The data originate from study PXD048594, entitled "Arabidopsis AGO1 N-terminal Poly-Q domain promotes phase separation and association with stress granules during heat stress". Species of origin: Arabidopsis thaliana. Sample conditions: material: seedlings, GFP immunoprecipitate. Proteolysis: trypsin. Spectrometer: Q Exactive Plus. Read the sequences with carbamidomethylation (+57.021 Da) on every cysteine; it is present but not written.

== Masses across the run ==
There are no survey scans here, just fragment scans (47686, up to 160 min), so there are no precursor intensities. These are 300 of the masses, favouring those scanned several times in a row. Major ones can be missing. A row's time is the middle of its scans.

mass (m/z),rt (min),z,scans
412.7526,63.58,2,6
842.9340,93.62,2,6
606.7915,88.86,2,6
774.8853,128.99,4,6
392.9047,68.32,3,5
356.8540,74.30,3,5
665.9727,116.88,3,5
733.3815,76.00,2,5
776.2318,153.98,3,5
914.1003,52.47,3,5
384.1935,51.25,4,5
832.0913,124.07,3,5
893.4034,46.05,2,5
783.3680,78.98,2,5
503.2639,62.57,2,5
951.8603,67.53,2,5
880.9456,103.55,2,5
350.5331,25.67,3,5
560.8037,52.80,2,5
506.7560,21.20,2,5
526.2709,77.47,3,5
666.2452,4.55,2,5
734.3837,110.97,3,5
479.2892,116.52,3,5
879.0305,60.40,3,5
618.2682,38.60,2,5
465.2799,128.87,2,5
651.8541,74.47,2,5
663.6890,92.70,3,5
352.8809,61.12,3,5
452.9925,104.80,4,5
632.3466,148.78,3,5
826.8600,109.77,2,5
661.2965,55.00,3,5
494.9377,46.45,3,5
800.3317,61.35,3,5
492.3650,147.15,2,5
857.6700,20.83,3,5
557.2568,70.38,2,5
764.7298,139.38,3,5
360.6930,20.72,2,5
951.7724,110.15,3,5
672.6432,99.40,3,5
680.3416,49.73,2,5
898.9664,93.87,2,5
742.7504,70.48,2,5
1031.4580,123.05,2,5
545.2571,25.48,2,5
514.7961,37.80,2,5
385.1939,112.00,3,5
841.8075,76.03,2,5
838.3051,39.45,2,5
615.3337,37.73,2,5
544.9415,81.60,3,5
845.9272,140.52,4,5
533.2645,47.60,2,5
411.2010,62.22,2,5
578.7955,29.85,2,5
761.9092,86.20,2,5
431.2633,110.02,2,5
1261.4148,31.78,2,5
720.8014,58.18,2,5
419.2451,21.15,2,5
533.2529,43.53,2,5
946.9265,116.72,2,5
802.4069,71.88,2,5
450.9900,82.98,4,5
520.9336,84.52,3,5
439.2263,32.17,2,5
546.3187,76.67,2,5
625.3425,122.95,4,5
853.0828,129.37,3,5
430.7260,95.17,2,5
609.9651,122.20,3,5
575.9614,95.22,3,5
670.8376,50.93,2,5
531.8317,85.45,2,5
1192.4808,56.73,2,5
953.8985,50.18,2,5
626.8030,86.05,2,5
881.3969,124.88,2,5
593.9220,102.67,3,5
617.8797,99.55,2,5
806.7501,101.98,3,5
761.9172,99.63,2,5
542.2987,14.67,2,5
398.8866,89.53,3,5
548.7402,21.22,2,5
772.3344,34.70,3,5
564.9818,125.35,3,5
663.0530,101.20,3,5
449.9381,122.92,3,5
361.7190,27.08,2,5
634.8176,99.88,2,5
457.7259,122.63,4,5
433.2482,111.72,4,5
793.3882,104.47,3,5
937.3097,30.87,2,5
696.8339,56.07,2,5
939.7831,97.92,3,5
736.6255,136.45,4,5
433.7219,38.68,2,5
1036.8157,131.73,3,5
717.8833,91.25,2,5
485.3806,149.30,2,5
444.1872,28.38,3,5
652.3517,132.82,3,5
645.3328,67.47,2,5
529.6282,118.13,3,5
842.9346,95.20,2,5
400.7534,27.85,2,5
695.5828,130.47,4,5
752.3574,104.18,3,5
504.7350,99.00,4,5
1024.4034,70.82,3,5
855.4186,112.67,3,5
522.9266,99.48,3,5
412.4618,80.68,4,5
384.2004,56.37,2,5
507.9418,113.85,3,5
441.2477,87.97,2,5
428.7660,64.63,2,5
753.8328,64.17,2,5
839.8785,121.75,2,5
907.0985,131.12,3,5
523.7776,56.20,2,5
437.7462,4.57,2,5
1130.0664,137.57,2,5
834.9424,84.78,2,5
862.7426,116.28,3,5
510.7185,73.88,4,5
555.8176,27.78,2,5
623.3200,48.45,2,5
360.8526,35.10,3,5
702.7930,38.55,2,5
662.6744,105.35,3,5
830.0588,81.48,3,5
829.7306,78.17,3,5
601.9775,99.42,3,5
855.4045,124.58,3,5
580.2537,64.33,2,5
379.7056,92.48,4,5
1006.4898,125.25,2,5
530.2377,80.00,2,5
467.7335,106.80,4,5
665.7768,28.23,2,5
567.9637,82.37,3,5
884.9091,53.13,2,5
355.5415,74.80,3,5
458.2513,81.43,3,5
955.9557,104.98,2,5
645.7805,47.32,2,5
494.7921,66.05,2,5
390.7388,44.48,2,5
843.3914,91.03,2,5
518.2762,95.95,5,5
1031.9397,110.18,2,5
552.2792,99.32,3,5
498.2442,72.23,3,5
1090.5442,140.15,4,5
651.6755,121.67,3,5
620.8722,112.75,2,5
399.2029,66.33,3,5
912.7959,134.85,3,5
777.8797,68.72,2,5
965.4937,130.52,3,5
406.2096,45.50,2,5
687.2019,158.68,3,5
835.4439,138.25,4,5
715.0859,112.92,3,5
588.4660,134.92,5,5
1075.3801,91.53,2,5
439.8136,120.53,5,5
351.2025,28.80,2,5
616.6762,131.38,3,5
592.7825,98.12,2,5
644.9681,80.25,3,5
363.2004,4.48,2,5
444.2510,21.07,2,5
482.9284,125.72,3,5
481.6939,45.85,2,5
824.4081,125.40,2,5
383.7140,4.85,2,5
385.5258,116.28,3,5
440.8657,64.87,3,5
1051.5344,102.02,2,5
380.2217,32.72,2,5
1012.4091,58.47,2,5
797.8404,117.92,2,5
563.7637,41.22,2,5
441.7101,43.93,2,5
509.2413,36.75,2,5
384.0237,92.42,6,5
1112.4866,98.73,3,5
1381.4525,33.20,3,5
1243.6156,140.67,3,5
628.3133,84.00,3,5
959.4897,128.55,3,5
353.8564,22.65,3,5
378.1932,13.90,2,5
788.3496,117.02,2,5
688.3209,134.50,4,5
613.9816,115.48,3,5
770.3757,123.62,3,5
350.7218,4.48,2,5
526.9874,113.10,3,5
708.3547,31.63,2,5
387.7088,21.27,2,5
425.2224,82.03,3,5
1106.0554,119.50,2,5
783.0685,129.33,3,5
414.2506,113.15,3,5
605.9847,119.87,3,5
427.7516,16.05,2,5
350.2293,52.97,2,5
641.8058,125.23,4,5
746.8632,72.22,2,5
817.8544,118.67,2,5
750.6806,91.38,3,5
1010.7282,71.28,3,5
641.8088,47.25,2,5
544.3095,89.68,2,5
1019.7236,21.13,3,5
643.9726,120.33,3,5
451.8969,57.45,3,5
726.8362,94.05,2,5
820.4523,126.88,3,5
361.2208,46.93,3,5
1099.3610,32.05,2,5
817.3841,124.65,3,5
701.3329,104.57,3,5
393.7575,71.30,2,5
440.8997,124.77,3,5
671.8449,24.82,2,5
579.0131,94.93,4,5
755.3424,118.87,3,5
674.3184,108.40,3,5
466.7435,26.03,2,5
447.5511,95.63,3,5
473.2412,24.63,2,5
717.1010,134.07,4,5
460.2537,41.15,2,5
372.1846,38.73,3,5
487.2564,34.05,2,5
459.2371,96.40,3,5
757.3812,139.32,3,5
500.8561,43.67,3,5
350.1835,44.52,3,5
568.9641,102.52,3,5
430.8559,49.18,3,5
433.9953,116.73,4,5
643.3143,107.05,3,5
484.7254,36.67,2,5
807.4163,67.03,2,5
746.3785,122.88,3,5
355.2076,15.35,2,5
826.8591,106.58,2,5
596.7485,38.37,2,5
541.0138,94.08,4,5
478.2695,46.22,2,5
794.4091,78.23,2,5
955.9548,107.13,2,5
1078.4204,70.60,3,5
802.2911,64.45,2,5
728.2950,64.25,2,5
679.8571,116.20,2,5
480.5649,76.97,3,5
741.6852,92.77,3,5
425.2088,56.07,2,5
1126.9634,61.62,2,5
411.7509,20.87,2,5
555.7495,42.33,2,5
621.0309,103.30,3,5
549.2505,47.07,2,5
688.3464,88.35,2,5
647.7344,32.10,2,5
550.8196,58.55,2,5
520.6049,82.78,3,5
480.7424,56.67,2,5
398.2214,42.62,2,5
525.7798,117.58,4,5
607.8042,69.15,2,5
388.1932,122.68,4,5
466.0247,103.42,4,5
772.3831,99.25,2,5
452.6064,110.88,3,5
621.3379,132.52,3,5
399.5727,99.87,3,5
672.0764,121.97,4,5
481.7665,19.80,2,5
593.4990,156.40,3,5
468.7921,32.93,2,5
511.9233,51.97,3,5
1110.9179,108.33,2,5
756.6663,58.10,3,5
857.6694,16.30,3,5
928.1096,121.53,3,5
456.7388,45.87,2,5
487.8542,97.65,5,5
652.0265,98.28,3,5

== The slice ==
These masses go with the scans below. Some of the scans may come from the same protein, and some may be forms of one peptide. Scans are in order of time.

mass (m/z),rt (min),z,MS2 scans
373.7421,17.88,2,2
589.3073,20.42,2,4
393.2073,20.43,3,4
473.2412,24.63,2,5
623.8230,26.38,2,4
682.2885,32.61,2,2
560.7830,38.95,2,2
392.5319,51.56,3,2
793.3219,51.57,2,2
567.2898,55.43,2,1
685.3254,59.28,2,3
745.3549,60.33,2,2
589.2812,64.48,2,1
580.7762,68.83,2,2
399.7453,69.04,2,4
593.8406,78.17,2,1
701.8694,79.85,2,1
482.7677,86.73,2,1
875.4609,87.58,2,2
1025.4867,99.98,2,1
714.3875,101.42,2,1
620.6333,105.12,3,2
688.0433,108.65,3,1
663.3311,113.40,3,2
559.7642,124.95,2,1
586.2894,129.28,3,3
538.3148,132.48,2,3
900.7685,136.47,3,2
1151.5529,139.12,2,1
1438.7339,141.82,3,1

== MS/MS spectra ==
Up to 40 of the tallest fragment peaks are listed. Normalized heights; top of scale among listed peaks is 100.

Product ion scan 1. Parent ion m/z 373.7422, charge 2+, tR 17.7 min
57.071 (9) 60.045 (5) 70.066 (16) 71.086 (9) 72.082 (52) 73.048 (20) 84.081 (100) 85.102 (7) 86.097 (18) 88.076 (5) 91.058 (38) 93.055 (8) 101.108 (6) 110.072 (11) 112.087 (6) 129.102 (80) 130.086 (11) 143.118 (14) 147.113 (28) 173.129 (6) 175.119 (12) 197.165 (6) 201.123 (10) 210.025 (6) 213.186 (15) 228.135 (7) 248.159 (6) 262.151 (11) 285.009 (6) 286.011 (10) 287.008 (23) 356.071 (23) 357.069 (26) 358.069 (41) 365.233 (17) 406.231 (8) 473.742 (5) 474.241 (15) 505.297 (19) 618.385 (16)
Peak assignments: 84.081 imm(K-NH3), 129.102 y1-H2O, 72.082 imm(V), 147.113 y1, 505.297 y5, 86.097 imm(L/I), 365.233 p-NH3 2+, 618.385 y6, 130.086 y1-NH3, 406.231 y4, 248.159 y2, 101.108 a1, 60.045 imm(S)
Shortlist:
* KLVSATK - 0.99

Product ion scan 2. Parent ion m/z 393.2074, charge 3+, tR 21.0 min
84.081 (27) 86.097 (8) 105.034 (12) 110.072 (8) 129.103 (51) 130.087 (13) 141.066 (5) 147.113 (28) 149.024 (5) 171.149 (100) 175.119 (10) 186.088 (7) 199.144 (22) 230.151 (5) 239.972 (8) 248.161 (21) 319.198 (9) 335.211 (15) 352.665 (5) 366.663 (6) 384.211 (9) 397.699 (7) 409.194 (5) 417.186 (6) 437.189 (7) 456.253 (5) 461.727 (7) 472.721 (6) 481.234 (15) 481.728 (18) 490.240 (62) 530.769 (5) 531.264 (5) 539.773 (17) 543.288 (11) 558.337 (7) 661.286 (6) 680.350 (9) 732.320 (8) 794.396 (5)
Peak assignments: 171.149 a2, 490.240 y10 2+, 129.103 y1-H2O, 147.113 y1, 84.081 imm(K-NH3), 199.144 b2, 248.161 y2, 481.728 y10-NH3 2+, 539.773 y11 2+, 130.087 y1-NH3, 543.288 y5, 319.198 y3, 680.350 y6, 110.072 imm(H), 397.699 y7 2+, 461.727 y9 2+, 186.088 internal-AN, 456.253 y4, 230.151 y2-H2O, 794.396 y7, 531.264 y11-NH3 2+, 530.769 y11-H2O 2+
Shortlist:
* VVGGANHSHATK - 0.99

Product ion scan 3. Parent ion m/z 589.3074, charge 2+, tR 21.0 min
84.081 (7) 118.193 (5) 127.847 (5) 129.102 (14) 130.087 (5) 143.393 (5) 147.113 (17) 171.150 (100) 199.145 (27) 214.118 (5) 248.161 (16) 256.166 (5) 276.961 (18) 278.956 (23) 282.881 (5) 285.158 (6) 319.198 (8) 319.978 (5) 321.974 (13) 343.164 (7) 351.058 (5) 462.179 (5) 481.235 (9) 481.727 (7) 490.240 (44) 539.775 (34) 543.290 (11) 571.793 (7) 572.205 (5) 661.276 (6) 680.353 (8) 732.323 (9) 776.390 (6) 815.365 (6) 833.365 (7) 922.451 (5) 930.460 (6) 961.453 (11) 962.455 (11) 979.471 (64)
Same neutral mass as scan 2, in a different charge state and at about the same time. Shared peaks include scan 2's b2, y1, y2, y3, y5, y6, y10 2+ and y11 2+.
Peak assignments: 171.150 a2, 979.471 y10, 490.240 y10 2+, 539.775 y11 2+, 199.145 b2, 147.113 y1, 248.161 y2, 129.102 y1-H2O, 962.455 y10-NH3, 543.290 y5, 961.453 y10-H2O, 680.353 y6, 319.198 y3, 481.727 y10-NH3 2+, 84.081 imm(K-NH3), 285.158 internal-VGGA, 930.460 b10, 922.451 y9, 256.166 b3, 214.118 internal-VGG, 130.087 y1-NH3
Shortlist:
* VVGGANHSHATK - 0.99

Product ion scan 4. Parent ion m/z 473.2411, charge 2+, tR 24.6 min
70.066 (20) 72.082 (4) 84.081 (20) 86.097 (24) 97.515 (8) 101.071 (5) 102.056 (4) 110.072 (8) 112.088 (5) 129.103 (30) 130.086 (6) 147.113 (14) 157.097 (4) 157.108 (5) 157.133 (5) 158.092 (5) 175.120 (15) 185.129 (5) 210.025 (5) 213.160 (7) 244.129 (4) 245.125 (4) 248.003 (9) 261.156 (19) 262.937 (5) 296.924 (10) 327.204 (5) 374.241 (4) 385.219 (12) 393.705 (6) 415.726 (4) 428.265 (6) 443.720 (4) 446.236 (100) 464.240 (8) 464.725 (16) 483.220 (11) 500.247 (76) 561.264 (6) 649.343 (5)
Peak assignments: 446.236 y4, 500.247 b4, 86.097 imm(L/I), 70.066 imm(P), 464.725 p-NH3 2+, 175.120 y1, 385.219 b3, 483.220 b4-NH3, 464.240 p-H2O 2+, 561.264 y5, 158.092 y1-NH3, 157.108 y1-H2O, 112.088 imm(R-NH3), 245.125 y2-NH3
Shortlist:
* RLDDPSSR - 0.90

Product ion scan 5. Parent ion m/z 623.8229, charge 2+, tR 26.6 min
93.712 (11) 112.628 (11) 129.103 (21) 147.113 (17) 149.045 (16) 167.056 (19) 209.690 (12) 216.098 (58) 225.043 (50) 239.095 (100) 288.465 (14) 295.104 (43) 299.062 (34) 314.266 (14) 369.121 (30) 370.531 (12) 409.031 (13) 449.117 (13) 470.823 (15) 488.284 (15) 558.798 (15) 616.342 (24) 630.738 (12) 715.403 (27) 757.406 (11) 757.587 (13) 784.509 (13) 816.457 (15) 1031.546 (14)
Peak assignments: 216.098 b2, 715.403 y6, 616.342 y5, 129.103 y1-H2O, 147.113 y1, 488.284 y4, 816.457 y7, 1031.546 y9
Shortlist:
* TNTNTVQNVQK - 0.99

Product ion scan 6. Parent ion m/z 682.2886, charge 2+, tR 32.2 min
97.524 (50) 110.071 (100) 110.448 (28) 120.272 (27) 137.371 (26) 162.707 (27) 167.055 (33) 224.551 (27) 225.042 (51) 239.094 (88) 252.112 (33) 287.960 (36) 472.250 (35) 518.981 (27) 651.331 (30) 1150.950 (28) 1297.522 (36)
Peak assignments: 110.071 imm(H), 252.112 b3
Shortlist:
* GGHFDSGEELCR - 0.60

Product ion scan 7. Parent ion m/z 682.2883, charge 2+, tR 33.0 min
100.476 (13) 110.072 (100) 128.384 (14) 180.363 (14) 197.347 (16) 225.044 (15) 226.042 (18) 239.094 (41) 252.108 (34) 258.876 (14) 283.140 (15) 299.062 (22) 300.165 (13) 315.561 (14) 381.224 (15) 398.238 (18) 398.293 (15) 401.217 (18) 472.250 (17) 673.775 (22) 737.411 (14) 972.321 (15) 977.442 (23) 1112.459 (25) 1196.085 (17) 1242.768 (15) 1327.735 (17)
Peak assignments: 110.072 imm(H), 252.108 b3, 1112.459 y9, 673.775 p-NH3 2+
Shortlist:
* GGHFDSGEELCR - 0.60

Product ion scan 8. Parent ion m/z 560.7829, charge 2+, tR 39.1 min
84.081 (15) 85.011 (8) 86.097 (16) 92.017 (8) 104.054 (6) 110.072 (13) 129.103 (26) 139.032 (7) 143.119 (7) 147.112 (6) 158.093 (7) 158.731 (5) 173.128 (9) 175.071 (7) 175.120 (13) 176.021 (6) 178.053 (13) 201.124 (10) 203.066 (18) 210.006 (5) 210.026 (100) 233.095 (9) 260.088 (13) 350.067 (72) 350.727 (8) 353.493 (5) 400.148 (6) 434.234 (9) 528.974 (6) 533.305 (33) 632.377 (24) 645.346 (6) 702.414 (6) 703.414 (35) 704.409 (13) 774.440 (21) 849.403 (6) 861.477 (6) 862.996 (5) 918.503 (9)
Peak assignments: 703.414 y7, 533.305 y5, 632.377 y6, 774.440 y8, 203.066 b2, 175.120 y1, 260.088 b3, 434.234 y4, 918.503 y10, 175.071 a2, 158.093 y1-NH3, 400.148 b5-H2O, 861.477 y9
Shortlist:
* SDGSAAVVSTAR - 0.99

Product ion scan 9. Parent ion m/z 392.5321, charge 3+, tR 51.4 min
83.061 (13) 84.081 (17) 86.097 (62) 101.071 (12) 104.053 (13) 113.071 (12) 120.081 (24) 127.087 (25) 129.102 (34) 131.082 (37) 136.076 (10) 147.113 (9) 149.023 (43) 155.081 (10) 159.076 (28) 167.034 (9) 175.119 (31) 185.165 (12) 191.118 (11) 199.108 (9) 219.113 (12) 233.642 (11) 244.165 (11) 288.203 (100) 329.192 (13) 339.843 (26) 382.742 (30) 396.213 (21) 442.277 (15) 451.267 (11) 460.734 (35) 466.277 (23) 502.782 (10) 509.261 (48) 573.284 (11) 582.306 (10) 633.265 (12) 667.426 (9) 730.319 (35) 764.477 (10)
Peak assignments: 288.203 y2, 86.097 imm(L/I), 509.261 y8 2+, 131.082 a2, 730.319 internal-PETMRD, 460.734 y7 2+, 175.119 y1, 159.076 b2, 339.843 y8 3+, 396.213 y6 2+, 104.053 imm(M)
Shortlist:
* ASPETMRDIR - 0.99

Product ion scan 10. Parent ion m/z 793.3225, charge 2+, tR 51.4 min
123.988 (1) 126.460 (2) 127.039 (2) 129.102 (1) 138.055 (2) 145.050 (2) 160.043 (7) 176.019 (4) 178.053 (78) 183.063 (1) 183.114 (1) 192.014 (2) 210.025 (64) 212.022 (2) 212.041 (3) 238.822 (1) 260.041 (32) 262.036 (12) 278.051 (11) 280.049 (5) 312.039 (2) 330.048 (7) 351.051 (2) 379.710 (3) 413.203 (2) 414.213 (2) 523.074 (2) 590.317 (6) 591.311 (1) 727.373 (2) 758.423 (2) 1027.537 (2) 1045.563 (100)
Peak assignments: -
Shortlist: no peptide assigned

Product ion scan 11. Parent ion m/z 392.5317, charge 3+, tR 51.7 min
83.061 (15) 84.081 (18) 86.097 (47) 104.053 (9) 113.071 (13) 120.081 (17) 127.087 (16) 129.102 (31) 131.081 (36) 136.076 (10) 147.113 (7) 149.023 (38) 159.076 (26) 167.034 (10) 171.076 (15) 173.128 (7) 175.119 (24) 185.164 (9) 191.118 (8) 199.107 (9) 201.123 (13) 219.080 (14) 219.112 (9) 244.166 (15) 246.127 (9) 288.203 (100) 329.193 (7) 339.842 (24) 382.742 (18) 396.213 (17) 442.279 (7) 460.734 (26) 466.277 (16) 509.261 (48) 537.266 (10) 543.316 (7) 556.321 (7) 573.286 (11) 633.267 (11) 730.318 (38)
Same precursor as scan 9 and at about the same time. The peaks in common include scan 9's b2, y1, y2, y6 2+, y7 2+, y8 2+ and y8 3+.
Peak assignments: 288.203 y2, 509.261 y8 2+, 86.097 imm(L/I), 730.318 internal-PETMRD, 131.081 a2, 159.076 b2, 460.734 y7 2+, 175.119 y1, 339.842 y8 3+, 396.213 y6 2+, 104.053 imm(M)
Shortlist:
* ASPETMRDIR - 0.99

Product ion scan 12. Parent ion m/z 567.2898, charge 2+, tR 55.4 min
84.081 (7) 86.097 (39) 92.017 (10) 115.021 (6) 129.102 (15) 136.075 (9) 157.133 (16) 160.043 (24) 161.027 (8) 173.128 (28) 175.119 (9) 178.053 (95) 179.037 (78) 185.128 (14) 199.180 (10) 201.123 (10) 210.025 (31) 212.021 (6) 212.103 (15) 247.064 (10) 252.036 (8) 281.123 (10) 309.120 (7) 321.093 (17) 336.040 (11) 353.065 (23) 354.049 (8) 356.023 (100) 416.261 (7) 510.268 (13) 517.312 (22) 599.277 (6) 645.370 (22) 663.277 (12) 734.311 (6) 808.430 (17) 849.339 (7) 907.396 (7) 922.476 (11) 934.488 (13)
Peak assignments: 86.097 imm(L/I), 645.370 y6, 517.312 y5, 808.430 y7, 212.103 b3, 510.268 y9 2+, 922.476 y8, 136.075 imm(Y), 175.119 y1, 309.120 b4-NH3, 416.261 y4
Shortlist:
* GGPNYQTGLAR - 0.99

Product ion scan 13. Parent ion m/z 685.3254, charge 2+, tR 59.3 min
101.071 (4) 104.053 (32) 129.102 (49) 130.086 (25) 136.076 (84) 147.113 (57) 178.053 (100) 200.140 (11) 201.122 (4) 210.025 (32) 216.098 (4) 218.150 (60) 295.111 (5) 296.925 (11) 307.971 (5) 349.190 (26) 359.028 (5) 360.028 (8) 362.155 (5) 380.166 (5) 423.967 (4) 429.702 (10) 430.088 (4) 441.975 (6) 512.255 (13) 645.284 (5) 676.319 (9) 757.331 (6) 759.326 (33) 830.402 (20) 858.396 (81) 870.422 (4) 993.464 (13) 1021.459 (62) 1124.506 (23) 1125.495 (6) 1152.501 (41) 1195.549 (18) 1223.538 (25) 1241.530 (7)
Peak assignments: 136.076 imm(Y), 858.396 b7, 1021.459 b8, 218.150 y2, 147.113 y1, 129.102 y1-H2O, 1152.501 b9, 759.326 b6, 104.053 imm(M), 349.190 y3, 130.086 y1-NH3, 1223.538 b10, 1124.506 a9, 830.402 a7, 1195.549 a10, 993.464 a8, 512.255 y4, 200.140 y2-H2O, 429.702 b7 2+, 676.319 p-H2O 2+, 380.166 b6 2+, 645.284 b5, 295.111 internal-YM, 201.122 y2-NH3
Shortlist:
* [+42.0106]-STREENVYMAK - 0.99

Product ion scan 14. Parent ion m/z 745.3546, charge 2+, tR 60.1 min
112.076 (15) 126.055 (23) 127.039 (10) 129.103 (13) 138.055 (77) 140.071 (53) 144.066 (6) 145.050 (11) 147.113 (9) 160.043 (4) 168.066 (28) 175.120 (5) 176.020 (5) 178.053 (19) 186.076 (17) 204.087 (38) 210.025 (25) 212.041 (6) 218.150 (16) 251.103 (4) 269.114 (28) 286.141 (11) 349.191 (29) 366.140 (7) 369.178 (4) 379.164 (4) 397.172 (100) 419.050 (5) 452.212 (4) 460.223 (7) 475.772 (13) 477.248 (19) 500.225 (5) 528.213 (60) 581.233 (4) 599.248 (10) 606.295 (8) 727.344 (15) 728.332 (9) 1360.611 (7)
Peak assignments: -
Shortlist: unassigned

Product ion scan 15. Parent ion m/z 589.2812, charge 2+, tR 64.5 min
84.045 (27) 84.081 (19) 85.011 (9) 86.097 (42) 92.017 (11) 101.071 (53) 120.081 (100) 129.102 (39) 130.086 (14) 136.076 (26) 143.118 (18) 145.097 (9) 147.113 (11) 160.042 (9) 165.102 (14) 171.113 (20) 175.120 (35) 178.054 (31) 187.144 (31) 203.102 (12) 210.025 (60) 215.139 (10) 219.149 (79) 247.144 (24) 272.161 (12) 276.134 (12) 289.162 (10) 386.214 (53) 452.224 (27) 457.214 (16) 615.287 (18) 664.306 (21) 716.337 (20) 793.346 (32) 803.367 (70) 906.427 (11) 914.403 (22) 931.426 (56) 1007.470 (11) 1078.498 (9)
Peak assignments: 120.081 imm(F), 219.149 a2, 803.367 y6, 931.426 y7, 101.071 imm(Q), 175.120 y1, 84.045 imm(Q-NH3), 452.224 y3, 136.076 imm(Y), 247.144 b2, 914.403 y7-NH3, 716.337 y5, 615.287 y4, 457.214 y7-H2O 2+, 276.134 internal-FQ, 289.162 y2, 1078.498 y8
Shortlist:
* VFQSTYYNR - 0.90

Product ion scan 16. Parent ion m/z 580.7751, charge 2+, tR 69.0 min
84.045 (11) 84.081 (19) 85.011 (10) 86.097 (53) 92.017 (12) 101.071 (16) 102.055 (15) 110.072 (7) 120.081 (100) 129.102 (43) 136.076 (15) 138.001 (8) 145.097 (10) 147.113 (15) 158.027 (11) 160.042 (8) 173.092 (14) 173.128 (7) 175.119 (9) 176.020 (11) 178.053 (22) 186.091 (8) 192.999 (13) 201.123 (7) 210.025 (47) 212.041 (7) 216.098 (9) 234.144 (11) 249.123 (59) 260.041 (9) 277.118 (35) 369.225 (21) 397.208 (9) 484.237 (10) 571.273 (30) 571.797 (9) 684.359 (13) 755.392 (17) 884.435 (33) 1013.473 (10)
Peak assignments: 120.081 imm(F), 249.123 a2, 86.097 imm(L/I), 129.102 y1-H2O, 277.118 b2, 884.435 y8, 571.273 y5, 84.081 imm(K-NH3), 755.392 y7, 102.055 imm(E), 147.113 y1, 136.076 imm(Y), 684.359 y6, 84.045 imm(E-H2O), 234.144 y2, 484.237 y4, 1013.473 y9, 397.208 y3, 173.128 internal-IS-CO, 201.123 internal-IS
Shortlist:
* FEEAISSYSK - 0.99

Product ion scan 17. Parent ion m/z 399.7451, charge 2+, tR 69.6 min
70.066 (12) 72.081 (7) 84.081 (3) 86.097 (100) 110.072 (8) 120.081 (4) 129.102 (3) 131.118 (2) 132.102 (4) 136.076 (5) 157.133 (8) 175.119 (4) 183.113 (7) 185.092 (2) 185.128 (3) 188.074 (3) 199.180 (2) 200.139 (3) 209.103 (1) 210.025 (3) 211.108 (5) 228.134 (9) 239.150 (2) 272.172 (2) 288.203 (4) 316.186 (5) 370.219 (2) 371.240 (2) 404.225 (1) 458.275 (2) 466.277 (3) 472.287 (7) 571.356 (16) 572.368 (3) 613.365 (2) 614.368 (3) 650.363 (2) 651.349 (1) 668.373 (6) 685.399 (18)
Peak assignments: 86.097 imm(L/I), 685.399 y6, 571.356 y5, 70.066 imm(P), 228.134 b2, 72.081 imm(V), 472.287 y4, 668.373 y6-NH3, 316.186 y3, 211.108 b2-NH3, 132.102 y1, 466.277 b4-NH3, 200.139 a2, 370.219 internal-NVR, 650.363 b6-NH3, 185.092 internal-PS
Shortlist:
* LNVRPSI - 0.99

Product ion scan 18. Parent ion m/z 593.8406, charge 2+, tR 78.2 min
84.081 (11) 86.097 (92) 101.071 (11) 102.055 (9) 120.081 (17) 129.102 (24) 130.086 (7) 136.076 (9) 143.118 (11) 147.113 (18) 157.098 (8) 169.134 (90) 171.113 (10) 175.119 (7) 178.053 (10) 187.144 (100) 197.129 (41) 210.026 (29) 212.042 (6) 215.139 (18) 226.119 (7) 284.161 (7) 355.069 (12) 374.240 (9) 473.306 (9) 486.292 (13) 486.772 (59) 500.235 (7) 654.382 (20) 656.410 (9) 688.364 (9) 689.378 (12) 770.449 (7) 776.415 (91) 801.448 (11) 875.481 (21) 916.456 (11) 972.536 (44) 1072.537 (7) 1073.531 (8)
Peak assignments: 187.144 a2, 86.097 imm(L/I), 776.415 y7, 486.772 y9 2+, 972.536 y9, 197.129 b2-H2O, 129.102 y1-H2O, 875.481 y8, 147.113 y1, 215.139 b2, 689.378 y6, 84.081 imm(K-NH3), 473.306 y4, 374.240 y3, 130.086 y1-NH3, 284.161 internal-PVS, 500.235 internal-PVSTD
Shortlist:
* TIPVSTDVNIK - 0.99

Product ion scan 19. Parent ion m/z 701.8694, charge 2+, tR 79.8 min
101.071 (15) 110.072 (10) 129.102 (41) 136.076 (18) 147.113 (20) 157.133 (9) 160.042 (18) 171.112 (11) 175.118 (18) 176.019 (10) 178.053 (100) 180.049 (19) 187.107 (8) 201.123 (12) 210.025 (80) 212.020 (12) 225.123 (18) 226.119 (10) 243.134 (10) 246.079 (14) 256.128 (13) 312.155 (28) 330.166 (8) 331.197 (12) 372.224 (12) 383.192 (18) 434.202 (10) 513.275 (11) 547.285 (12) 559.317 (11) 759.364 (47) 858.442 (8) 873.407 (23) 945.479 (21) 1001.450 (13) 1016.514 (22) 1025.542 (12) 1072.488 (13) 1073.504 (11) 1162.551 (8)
Peak assignments: 129.102 y1-H2O, 1016.514 y11, 945.479 y10, 147.113 y1, 256.128 b3-H2O, 372.224 y4, 201.123 y2-NH3, 858.442 y9, 187.107 b2
Shortlist:
* VSSIASGGSWVGPAK - 0.90

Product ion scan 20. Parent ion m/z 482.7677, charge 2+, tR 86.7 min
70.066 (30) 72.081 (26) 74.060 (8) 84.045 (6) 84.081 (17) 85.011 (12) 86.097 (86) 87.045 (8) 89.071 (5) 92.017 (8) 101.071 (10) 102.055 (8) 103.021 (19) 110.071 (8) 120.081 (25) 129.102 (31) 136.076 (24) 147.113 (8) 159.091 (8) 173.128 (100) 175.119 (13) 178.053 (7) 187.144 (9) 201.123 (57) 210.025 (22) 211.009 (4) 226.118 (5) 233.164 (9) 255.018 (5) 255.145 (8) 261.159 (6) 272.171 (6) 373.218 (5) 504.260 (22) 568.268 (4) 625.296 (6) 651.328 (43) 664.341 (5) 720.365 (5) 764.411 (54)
Peak assignments: 173.128 a2, 86.097 imm(L/I), 201.123 b2, 764.411 y6, 651.328 y5, 70.066 imm(P), 72.081 imm(V), 120.081 imm(F), 504.260 y4, 175.119 y1, 233.164 internal-IF-CO, 74.060 a1, 255.145 y2-NH3, 272.171 y2, 261.159 internal-IF, 373.218 y3
Shortlist:
* TVIFMTPR - 0.99

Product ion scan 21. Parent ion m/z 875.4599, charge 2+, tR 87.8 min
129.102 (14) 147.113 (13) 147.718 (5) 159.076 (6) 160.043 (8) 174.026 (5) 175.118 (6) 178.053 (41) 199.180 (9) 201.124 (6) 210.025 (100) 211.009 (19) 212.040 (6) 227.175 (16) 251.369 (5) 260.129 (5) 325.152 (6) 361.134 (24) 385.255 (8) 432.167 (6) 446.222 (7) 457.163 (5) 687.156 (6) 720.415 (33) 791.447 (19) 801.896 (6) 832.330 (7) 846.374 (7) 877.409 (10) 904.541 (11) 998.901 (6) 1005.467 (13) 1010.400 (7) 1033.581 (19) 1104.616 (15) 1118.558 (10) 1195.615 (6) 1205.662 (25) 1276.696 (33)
Peak assignments: 1276.696 y12, 720.415 y6, 1205.662 y11, 361.134 b4, 1033.581 y9, 791.447 y7, 1104.616 y10, 904.541 y8, 385.255 y3, 846.374 b9, 159.076 b2, 175.118 y1
Shortlist:
* SASDIATAELAPTHPIR - 0.99

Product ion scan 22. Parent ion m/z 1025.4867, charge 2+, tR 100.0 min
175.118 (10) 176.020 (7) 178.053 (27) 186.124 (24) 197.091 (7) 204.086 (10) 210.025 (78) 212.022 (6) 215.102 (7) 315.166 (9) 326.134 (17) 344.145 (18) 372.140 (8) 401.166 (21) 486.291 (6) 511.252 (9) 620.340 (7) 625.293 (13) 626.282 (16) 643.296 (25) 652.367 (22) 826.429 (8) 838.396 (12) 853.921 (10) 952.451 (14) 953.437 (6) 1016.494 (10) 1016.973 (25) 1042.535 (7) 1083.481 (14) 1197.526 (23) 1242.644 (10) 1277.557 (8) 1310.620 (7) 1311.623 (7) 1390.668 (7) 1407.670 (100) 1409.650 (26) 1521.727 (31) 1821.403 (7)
Peak assignments: 1407.670 y13, 1521.727 y14, 643.296 b6, 1016.973 p-NH3 2+, 186.124 internal-GK, 1197.526 y11, 401.166 b4, 344.145 b3, 326.134 b3-H2O, 626.282 b6-NH3, 952.451 y9, 1083.481 y10, 625.293 b6-H2O, 838.396 y8, 1016.494 p-H2O 2+, 853.921 y16 2+, 175.118 y1, 511.252 b5-H2O, 315.166 internal-EGK, 1390.668 y13-NH3, 1311.623 y12 isotope, 197.091 b2-H2O, 215.102 b2, 1310.620 y12, 620.340 y6
Shortlist:
* [+42.0106]-ATEGKNPINMNSMSSSLAR - 0.99

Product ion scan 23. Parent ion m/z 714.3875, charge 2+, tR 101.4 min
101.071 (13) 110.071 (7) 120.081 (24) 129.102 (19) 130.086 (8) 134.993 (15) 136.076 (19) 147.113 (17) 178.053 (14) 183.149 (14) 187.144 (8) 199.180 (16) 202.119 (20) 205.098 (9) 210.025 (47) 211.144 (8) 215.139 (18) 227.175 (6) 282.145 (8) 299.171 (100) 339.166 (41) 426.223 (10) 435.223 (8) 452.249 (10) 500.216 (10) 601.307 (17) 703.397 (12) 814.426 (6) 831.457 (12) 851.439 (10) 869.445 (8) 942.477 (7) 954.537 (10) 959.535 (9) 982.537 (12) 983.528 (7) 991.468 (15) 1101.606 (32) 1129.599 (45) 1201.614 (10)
Peak assignments: 601.307 y10 2+, 199.180 a2, 991.468 y8, 101.071 imm(Q), 1201.614 y10, 227.175 b2
Shortlist:
* LIPLTTEDLEQR - 0.60
* TIYGSNTYPRKK - 0.15

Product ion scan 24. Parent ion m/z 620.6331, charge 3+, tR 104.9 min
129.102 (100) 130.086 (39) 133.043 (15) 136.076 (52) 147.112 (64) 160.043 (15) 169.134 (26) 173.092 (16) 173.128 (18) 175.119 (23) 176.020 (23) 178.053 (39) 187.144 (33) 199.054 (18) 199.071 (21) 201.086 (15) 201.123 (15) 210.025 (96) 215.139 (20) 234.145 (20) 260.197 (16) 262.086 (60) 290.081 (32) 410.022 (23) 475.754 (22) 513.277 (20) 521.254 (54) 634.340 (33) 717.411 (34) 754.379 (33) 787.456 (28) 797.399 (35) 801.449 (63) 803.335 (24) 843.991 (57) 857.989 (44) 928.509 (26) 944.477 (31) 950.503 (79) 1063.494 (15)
Peak assignments: 129.102 y1-H2O, 147.112 y1, 521.254 y5, 136.076 imm(Y), 130.086 y1-NH3, 797.399 y7, 634.340 y6, 944.477 y8, 803.335 b7, 234.145 y2, 173.092 y3-H2O 2+, 1063.494 b9
Shortlist:
* MKEGQNDIFYITGESK - 0.90

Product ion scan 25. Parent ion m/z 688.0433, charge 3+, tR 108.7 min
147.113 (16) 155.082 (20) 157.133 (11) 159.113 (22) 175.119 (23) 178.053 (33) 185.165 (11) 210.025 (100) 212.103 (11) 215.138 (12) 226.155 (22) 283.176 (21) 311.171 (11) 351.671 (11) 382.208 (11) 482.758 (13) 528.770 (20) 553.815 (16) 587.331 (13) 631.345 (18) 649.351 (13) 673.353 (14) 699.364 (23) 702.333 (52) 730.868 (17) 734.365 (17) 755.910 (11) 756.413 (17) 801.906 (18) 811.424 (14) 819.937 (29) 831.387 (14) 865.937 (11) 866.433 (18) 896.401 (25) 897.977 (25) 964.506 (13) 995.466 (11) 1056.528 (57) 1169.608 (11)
Peak assignments: 1056.528 y9, 702.333 y6, 819.937 y14 2+, 897.977 y16 2+, 699.364 y12 2+, 175.119 y1, 528.770 y9 2+, 631.345 y17 3+, 756.413 y13 2+ isotope, 811.424 y14-NH3 2+, 831.387 y7, 382.208 internal-PGVQ, 351.671 y6 2+, 1169.608 y10, 212.103 internal-GPG, 311.171 internal-GPGV, 755.910 y13 2+
Shortlist:
* IGPGVQIVELPKEPQNMGR - 0.99

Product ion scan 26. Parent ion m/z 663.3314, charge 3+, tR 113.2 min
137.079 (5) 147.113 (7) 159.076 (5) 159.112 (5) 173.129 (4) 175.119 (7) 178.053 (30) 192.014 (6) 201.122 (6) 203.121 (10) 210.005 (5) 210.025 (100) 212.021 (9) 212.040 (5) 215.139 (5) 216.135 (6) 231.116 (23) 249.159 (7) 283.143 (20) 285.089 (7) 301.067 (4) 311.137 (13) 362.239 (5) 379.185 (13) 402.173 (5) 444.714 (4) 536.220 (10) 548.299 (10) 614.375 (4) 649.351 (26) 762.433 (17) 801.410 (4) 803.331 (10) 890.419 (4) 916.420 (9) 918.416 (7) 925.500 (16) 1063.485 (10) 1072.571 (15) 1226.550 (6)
Relative to scan 24, the neutral mass is about 128.09 Da heavier. Shared peaks include scan 24's b7, b9 and y1. Moved by the same mass: that scan's y2 to 362.239 (y3 here), y5 to 649.351 (y6 here), y6 to 762.433 (y7 here), y7 to 925.500 (y8 here), y8 to 1072.571 (y9 here).
Peak assignments: 649.351 y6, 762.433 y7, 925.500 y8, 1072.571 y9, 1063.485 b9, 803.331 b7, 548.299 y5, 916.420 b8, 147.113 y1, 1226.550 b10, 402.173 b7 2+, 362.239 y3
Shortlist:
* MKEGQNDIFYITGESKK - 0.99

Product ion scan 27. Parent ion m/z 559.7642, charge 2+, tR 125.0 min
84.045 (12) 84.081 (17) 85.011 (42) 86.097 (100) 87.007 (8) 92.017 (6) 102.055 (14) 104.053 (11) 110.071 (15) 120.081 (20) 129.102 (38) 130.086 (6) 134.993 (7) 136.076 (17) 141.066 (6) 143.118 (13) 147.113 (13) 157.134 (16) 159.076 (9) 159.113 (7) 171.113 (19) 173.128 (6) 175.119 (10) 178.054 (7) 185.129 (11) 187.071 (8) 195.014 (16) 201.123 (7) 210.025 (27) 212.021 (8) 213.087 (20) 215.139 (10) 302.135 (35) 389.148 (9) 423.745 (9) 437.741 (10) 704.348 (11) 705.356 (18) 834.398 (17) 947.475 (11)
Peak assignments: 86.097 imm(L/I), 302.135 y3, 157.134 a2, 104.053 imm(M), 185.129 b2, 389.148 internal-IDC, 187.071 y2-H2O
Shortlist:
* AIDCIMLPDA - 0.60

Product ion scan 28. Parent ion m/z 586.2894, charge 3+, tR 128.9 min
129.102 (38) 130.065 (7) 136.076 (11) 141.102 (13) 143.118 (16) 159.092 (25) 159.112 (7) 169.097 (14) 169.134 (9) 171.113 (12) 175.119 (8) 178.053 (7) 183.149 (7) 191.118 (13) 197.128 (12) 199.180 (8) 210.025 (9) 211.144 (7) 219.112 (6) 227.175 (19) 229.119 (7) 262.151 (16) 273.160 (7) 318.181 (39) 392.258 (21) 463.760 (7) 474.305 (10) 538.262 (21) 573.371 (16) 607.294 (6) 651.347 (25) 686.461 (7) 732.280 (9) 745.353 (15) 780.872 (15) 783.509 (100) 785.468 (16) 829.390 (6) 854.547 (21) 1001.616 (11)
Peak assignments: 651.347 y5, 538.262 y4, 262.151 y2, 780.872 y13 2+, 745.353 y12 2+, 197.128 b2, 169.134 a2, 175.119 y1, 463.760 y7 2+, 607.294 y10 2+, 829.390 y14 2+
Shortlist:
* VPAFEDGDFKIFESR - 0.50
* VPAFEDGDFKLFESR - 0.50

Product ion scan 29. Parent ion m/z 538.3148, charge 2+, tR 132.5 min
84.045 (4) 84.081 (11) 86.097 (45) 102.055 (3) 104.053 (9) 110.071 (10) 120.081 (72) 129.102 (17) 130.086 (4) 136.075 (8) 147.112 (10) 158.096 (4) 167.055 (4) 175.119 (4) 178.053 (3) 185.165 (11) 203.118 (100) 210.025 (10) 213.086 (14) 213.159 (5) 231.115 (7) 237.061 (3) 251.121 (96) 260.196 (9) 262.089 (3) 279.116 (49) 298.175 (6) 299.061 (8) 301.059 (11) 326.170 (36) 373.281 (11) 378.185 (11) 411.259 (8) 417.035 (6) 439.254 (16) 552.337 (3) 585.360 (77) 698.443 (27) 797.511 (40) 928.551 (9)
Peak assignments: 251.121 a2, 585.360 y5, 120.081 imm(F), 279.116 b2, 86.097 imm(L/I), 797.511 y7, 326.170 internal-IPD, 698.443 y6, 129.102 y1-H2O, 439.254 internal-IPDI, 213.086 internal-PD, 373.281 y3, 185.165 internal-VI-CO, 378.185 b3, 84.081 imm(K-NH3), 147.112 y1, 104.053 imm(M), 260.196 y2, 928.551 y8, 231.115 internal-MV, 213.159 internal-VI, 130.086 y1-NH3
Shortlist:
* FMVIPDILK - 0.99

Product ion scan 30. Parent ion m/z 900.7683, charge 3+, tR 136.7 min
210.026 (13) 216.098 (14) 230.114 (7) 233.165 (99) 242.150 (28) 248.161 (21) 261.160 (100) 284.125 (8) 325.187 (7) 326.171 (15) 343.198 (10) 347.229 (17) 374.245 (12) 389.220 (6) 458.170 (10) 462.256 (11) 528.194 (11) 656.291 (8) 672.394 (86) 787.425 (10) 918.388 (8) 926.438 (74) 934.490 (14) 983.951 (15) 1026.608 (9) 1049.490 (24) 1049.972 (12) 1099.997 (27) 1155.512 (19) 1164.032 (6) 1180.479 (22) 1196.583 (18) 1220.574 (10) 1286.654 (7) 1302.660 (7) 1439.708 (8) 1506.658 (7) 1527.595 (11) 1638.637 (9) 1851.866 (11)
Peak assignments: 261.160 b2, 233.165 a2, 672.394 y6, 926.438 y16 2+, 242.150 internal-IQ, 1099.997 y19 2+, 248.161 y2, 1155.512 y20-NH3 2+, 1196.583 y10, 347.229 y3, 983.951 y17 2+, 326.171 internal-DPL, 934.490 y8, 374.245 b3, 1851.866 y16, 528.194 internal-PADED, 462.256 y4, 787.425 y7, 343.198 internal-IQT, 1220.574 y21 2+, 284.125 internal-DPA, 656.291 internal-PADEDK, 1439.708 y12, 325.187 internal-IQT-H2O, 230.114 internal-QT, 389.220 internal-FIQ, 1164.032 y20 2+
Shortlist:
* LFIQTMDPADEDKFDFDPLDVTK - 0.90

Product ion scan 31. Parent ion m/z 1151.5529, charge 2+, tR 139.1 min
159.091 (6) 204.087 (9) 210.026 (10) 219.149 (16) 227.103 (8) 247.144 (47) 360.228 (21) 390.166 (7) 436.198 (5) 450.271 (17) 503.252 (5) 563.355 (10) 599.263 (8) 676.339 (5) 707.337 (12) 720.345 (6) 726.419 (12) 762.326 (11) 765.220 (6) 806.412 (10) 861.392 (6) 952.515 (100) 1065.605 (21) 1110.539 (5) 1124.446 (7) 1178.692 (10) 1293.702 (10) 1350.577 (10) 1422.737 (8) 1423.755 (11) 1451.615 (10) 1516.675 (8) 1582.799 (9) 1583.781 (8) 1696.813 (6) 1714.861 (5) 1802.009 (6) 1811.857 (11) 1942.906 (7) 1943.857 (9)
Peak assignments: 952.515 y8, 247.144 b2, 360.228 b3, 1065.605 y9, 450.271 y4, 219.149 a2, 707.337 internal-PEYLGF, 726.419 y6, 1811.857 y15, 563.355 y5, 1293.702 y11, 1178.692 y10, 1582.799 y13, 227.103 internal-PE, 1422.737 y12, 390.166 internal-PEY, 1124.446 b9, 1942.906 y16, 720.345 b6, 1696.813 y14, 503.252 internal-IPEY
Shortlist:
* VFIMDNCEDIIPEYLGFVK - 0.90

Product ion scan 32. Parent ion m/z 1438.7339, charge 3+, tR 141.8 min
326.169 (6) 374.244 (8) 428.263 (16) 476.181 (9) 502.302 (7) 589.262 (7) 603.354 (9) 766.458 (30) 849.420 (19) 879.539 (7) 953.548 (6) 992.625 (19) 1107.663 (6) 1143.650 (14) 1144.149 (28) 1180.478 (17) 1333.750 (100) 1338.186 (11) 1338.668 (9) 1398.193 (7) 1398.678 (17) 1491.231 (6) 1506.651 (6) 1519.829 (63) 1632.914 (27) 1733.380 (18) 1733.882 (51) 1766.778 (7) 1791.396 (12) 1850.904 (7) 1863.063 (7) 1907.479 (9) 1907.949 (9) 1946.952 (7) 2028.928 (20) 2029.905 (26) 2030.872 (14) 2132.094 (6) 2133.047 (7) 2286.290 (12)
Against scan 30, this peptide measures about 1613.90 Da heavier. Shared peaks include scan 30's b3. Moved by the same mass, divided by the ion's charge: scan 30's y6 to 2286.290 (y20 here), y16 2+ to 1733.380 (y30 2+ here).
Peak assignments: 1333.750 y12, 1519.829 y13, 1733.882 y30 2+ isotope, 766.458 y7, 1144.149 y20 2+ isotope, 1632.914 y14, 992.625 y9, 849.420 b7, 1733.380 y30 2+, 428.263 y4, 1143.650 y20 2+, 2286.290 y20, 476.181 internal-QTMD, 603.354 b5, 374.244 b3, 1398.193 b24 2+, 879.539 y8, 502.302 b4, 326.169 internal-DPL, 1107.663 y10, 1491.231 b25 2+
Shortlist:
* LFIQTMDPADEDKFDFDPLDVTKIWPEDILPLQPVGR - 0.90

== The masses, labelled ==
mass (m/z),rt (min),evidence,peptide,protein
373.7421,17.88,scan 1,KLVSATK,HSP90-2 (or a close relative)
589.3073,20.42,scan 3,VVGGANHSHATK,CAT3
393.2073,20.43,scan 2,VVGGANHSHATK,CAT3
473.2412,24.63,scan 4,RLDDPSSR,ATS3A
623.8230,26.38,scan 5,TNTNTVQNVQK,RRM domain-containing protein (A0A5S9XK88)
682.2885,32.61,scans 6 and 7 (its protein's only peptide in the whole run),GGHFDSGEELCR (uncertain),"hypothetical protein (A0A7G2FJM6), if the peptide is right (rests on one peptide)"
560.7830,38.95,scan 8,SDGSAAVVSTAR,Uncharacterized protein (A0A654EZE2)
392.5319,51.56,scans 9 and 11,ASPETMRDIR,CAT3
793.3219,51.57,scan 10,not assigned,-
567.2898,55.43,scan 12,GGPNYQTGLAR,ACLA-3
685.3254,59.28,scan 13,[+42.0106]-STREENVYMAK,GRF3
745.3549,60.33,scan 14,not assigned,-
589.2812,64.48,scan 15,VFQSTYYNR,PIP2-6
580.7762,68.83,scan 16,FEEAISSYSK,IAP1
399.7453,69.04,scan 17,LNVRPSI,CAT3 (or a close relative)
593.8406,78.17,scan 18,TIPVSTDVNIK,KTI5
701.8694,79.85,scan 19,VSSIASGGSWVGPAK,Uncharacterized protein (A0A654EZE2)
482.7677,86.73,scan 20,TVIFMTPR,IAP1
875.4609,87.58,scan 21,SASDIATAELAPTHPIR,GRF3
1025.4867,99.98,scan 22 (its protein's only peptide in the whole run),[+42.0106]-ATEGKNPINMNSMSSSLAR,RPT2 (rests on one peptide)
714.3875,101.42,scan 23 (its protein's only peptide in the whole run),LIPLTTEDLEQR (uncertain),"GH3.15, if the peptide is right (rests on one peptide)"
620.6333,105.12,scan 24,MKEGQNDIFYITGESK,HSP90-2 (or a close relative)
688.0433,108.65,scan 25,IGPGVQIVELPKEPQNMGR,RRM domain-containing protein (A0A5S9XK88)
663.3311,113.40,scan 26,MKEGQNDIFYITGESKK,HSP90-2 (or a close relative)
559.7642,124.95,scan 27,AIDCIMLPDA (uncertain),"ACLA-3, if the peptide is right"
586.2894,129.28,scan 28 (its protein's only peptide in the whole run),VPAFEDGDFKIFESR (I or L uncertain),GSTF6 (or a close relative) (rests on one peptide)
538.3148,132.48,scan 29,FMVIPDILK,SMD3B
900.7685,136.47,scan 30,LFIQTMDPADEDKFDFDPLDVTK,CAT3
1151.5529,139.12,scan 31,VFIMDNCEDIIPEYLGFVK,HSP90-2 (or a close relative)
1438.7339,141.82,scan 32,LFIQTMDPADEDKFDFDPLDVTKIWPEDILPLQPVGR,CAT3

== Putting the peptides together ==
- Scans 1, 24, 26 and 31: 4 peptides of Heat shock protein 90-2 (HSP90-2, P55737). These scans cover residues 339-357, 455-471 and 511-517 of its 699 residues. Each could also come from a close relative.
- Scans 2, 3, 9, 11, 17, 30 and 32: 5 peptides of Catalase-3 (CAT3, Q42547). These scans cover residues 111-120, 242-253, 269-305 and 486-492 of its 492 residues. 1 of the peptides could also come from a close relative.
- Scans 5 and 25: 2 peptides of RRM domain-containing protein (C24_LOCUS15513, A0A5S9XK88). These scans cover residues 196-214 and 353-363 of its 472 residues.
- Scans 8 and 19: 2 peptides of Uncharacterized protein (AN1_LOCUS10104, A0A654EZE2). These scans cover residues 215-226 and 280-294 of its 976 residues.
- Scans 13 and 21: 2 peptides of 14-3-3-like protein GF14 psi (GRF3, P42644). These scans cover residues 2-12 and 156-172 of its 255 residues.
- Scans 16 and 20: 2 peptides of Zinc finger (C3HC4-type RING finger) family protein (IAP1, F4ICB5). These scans cover residues 55-64 and 235-242 of its 491 residues.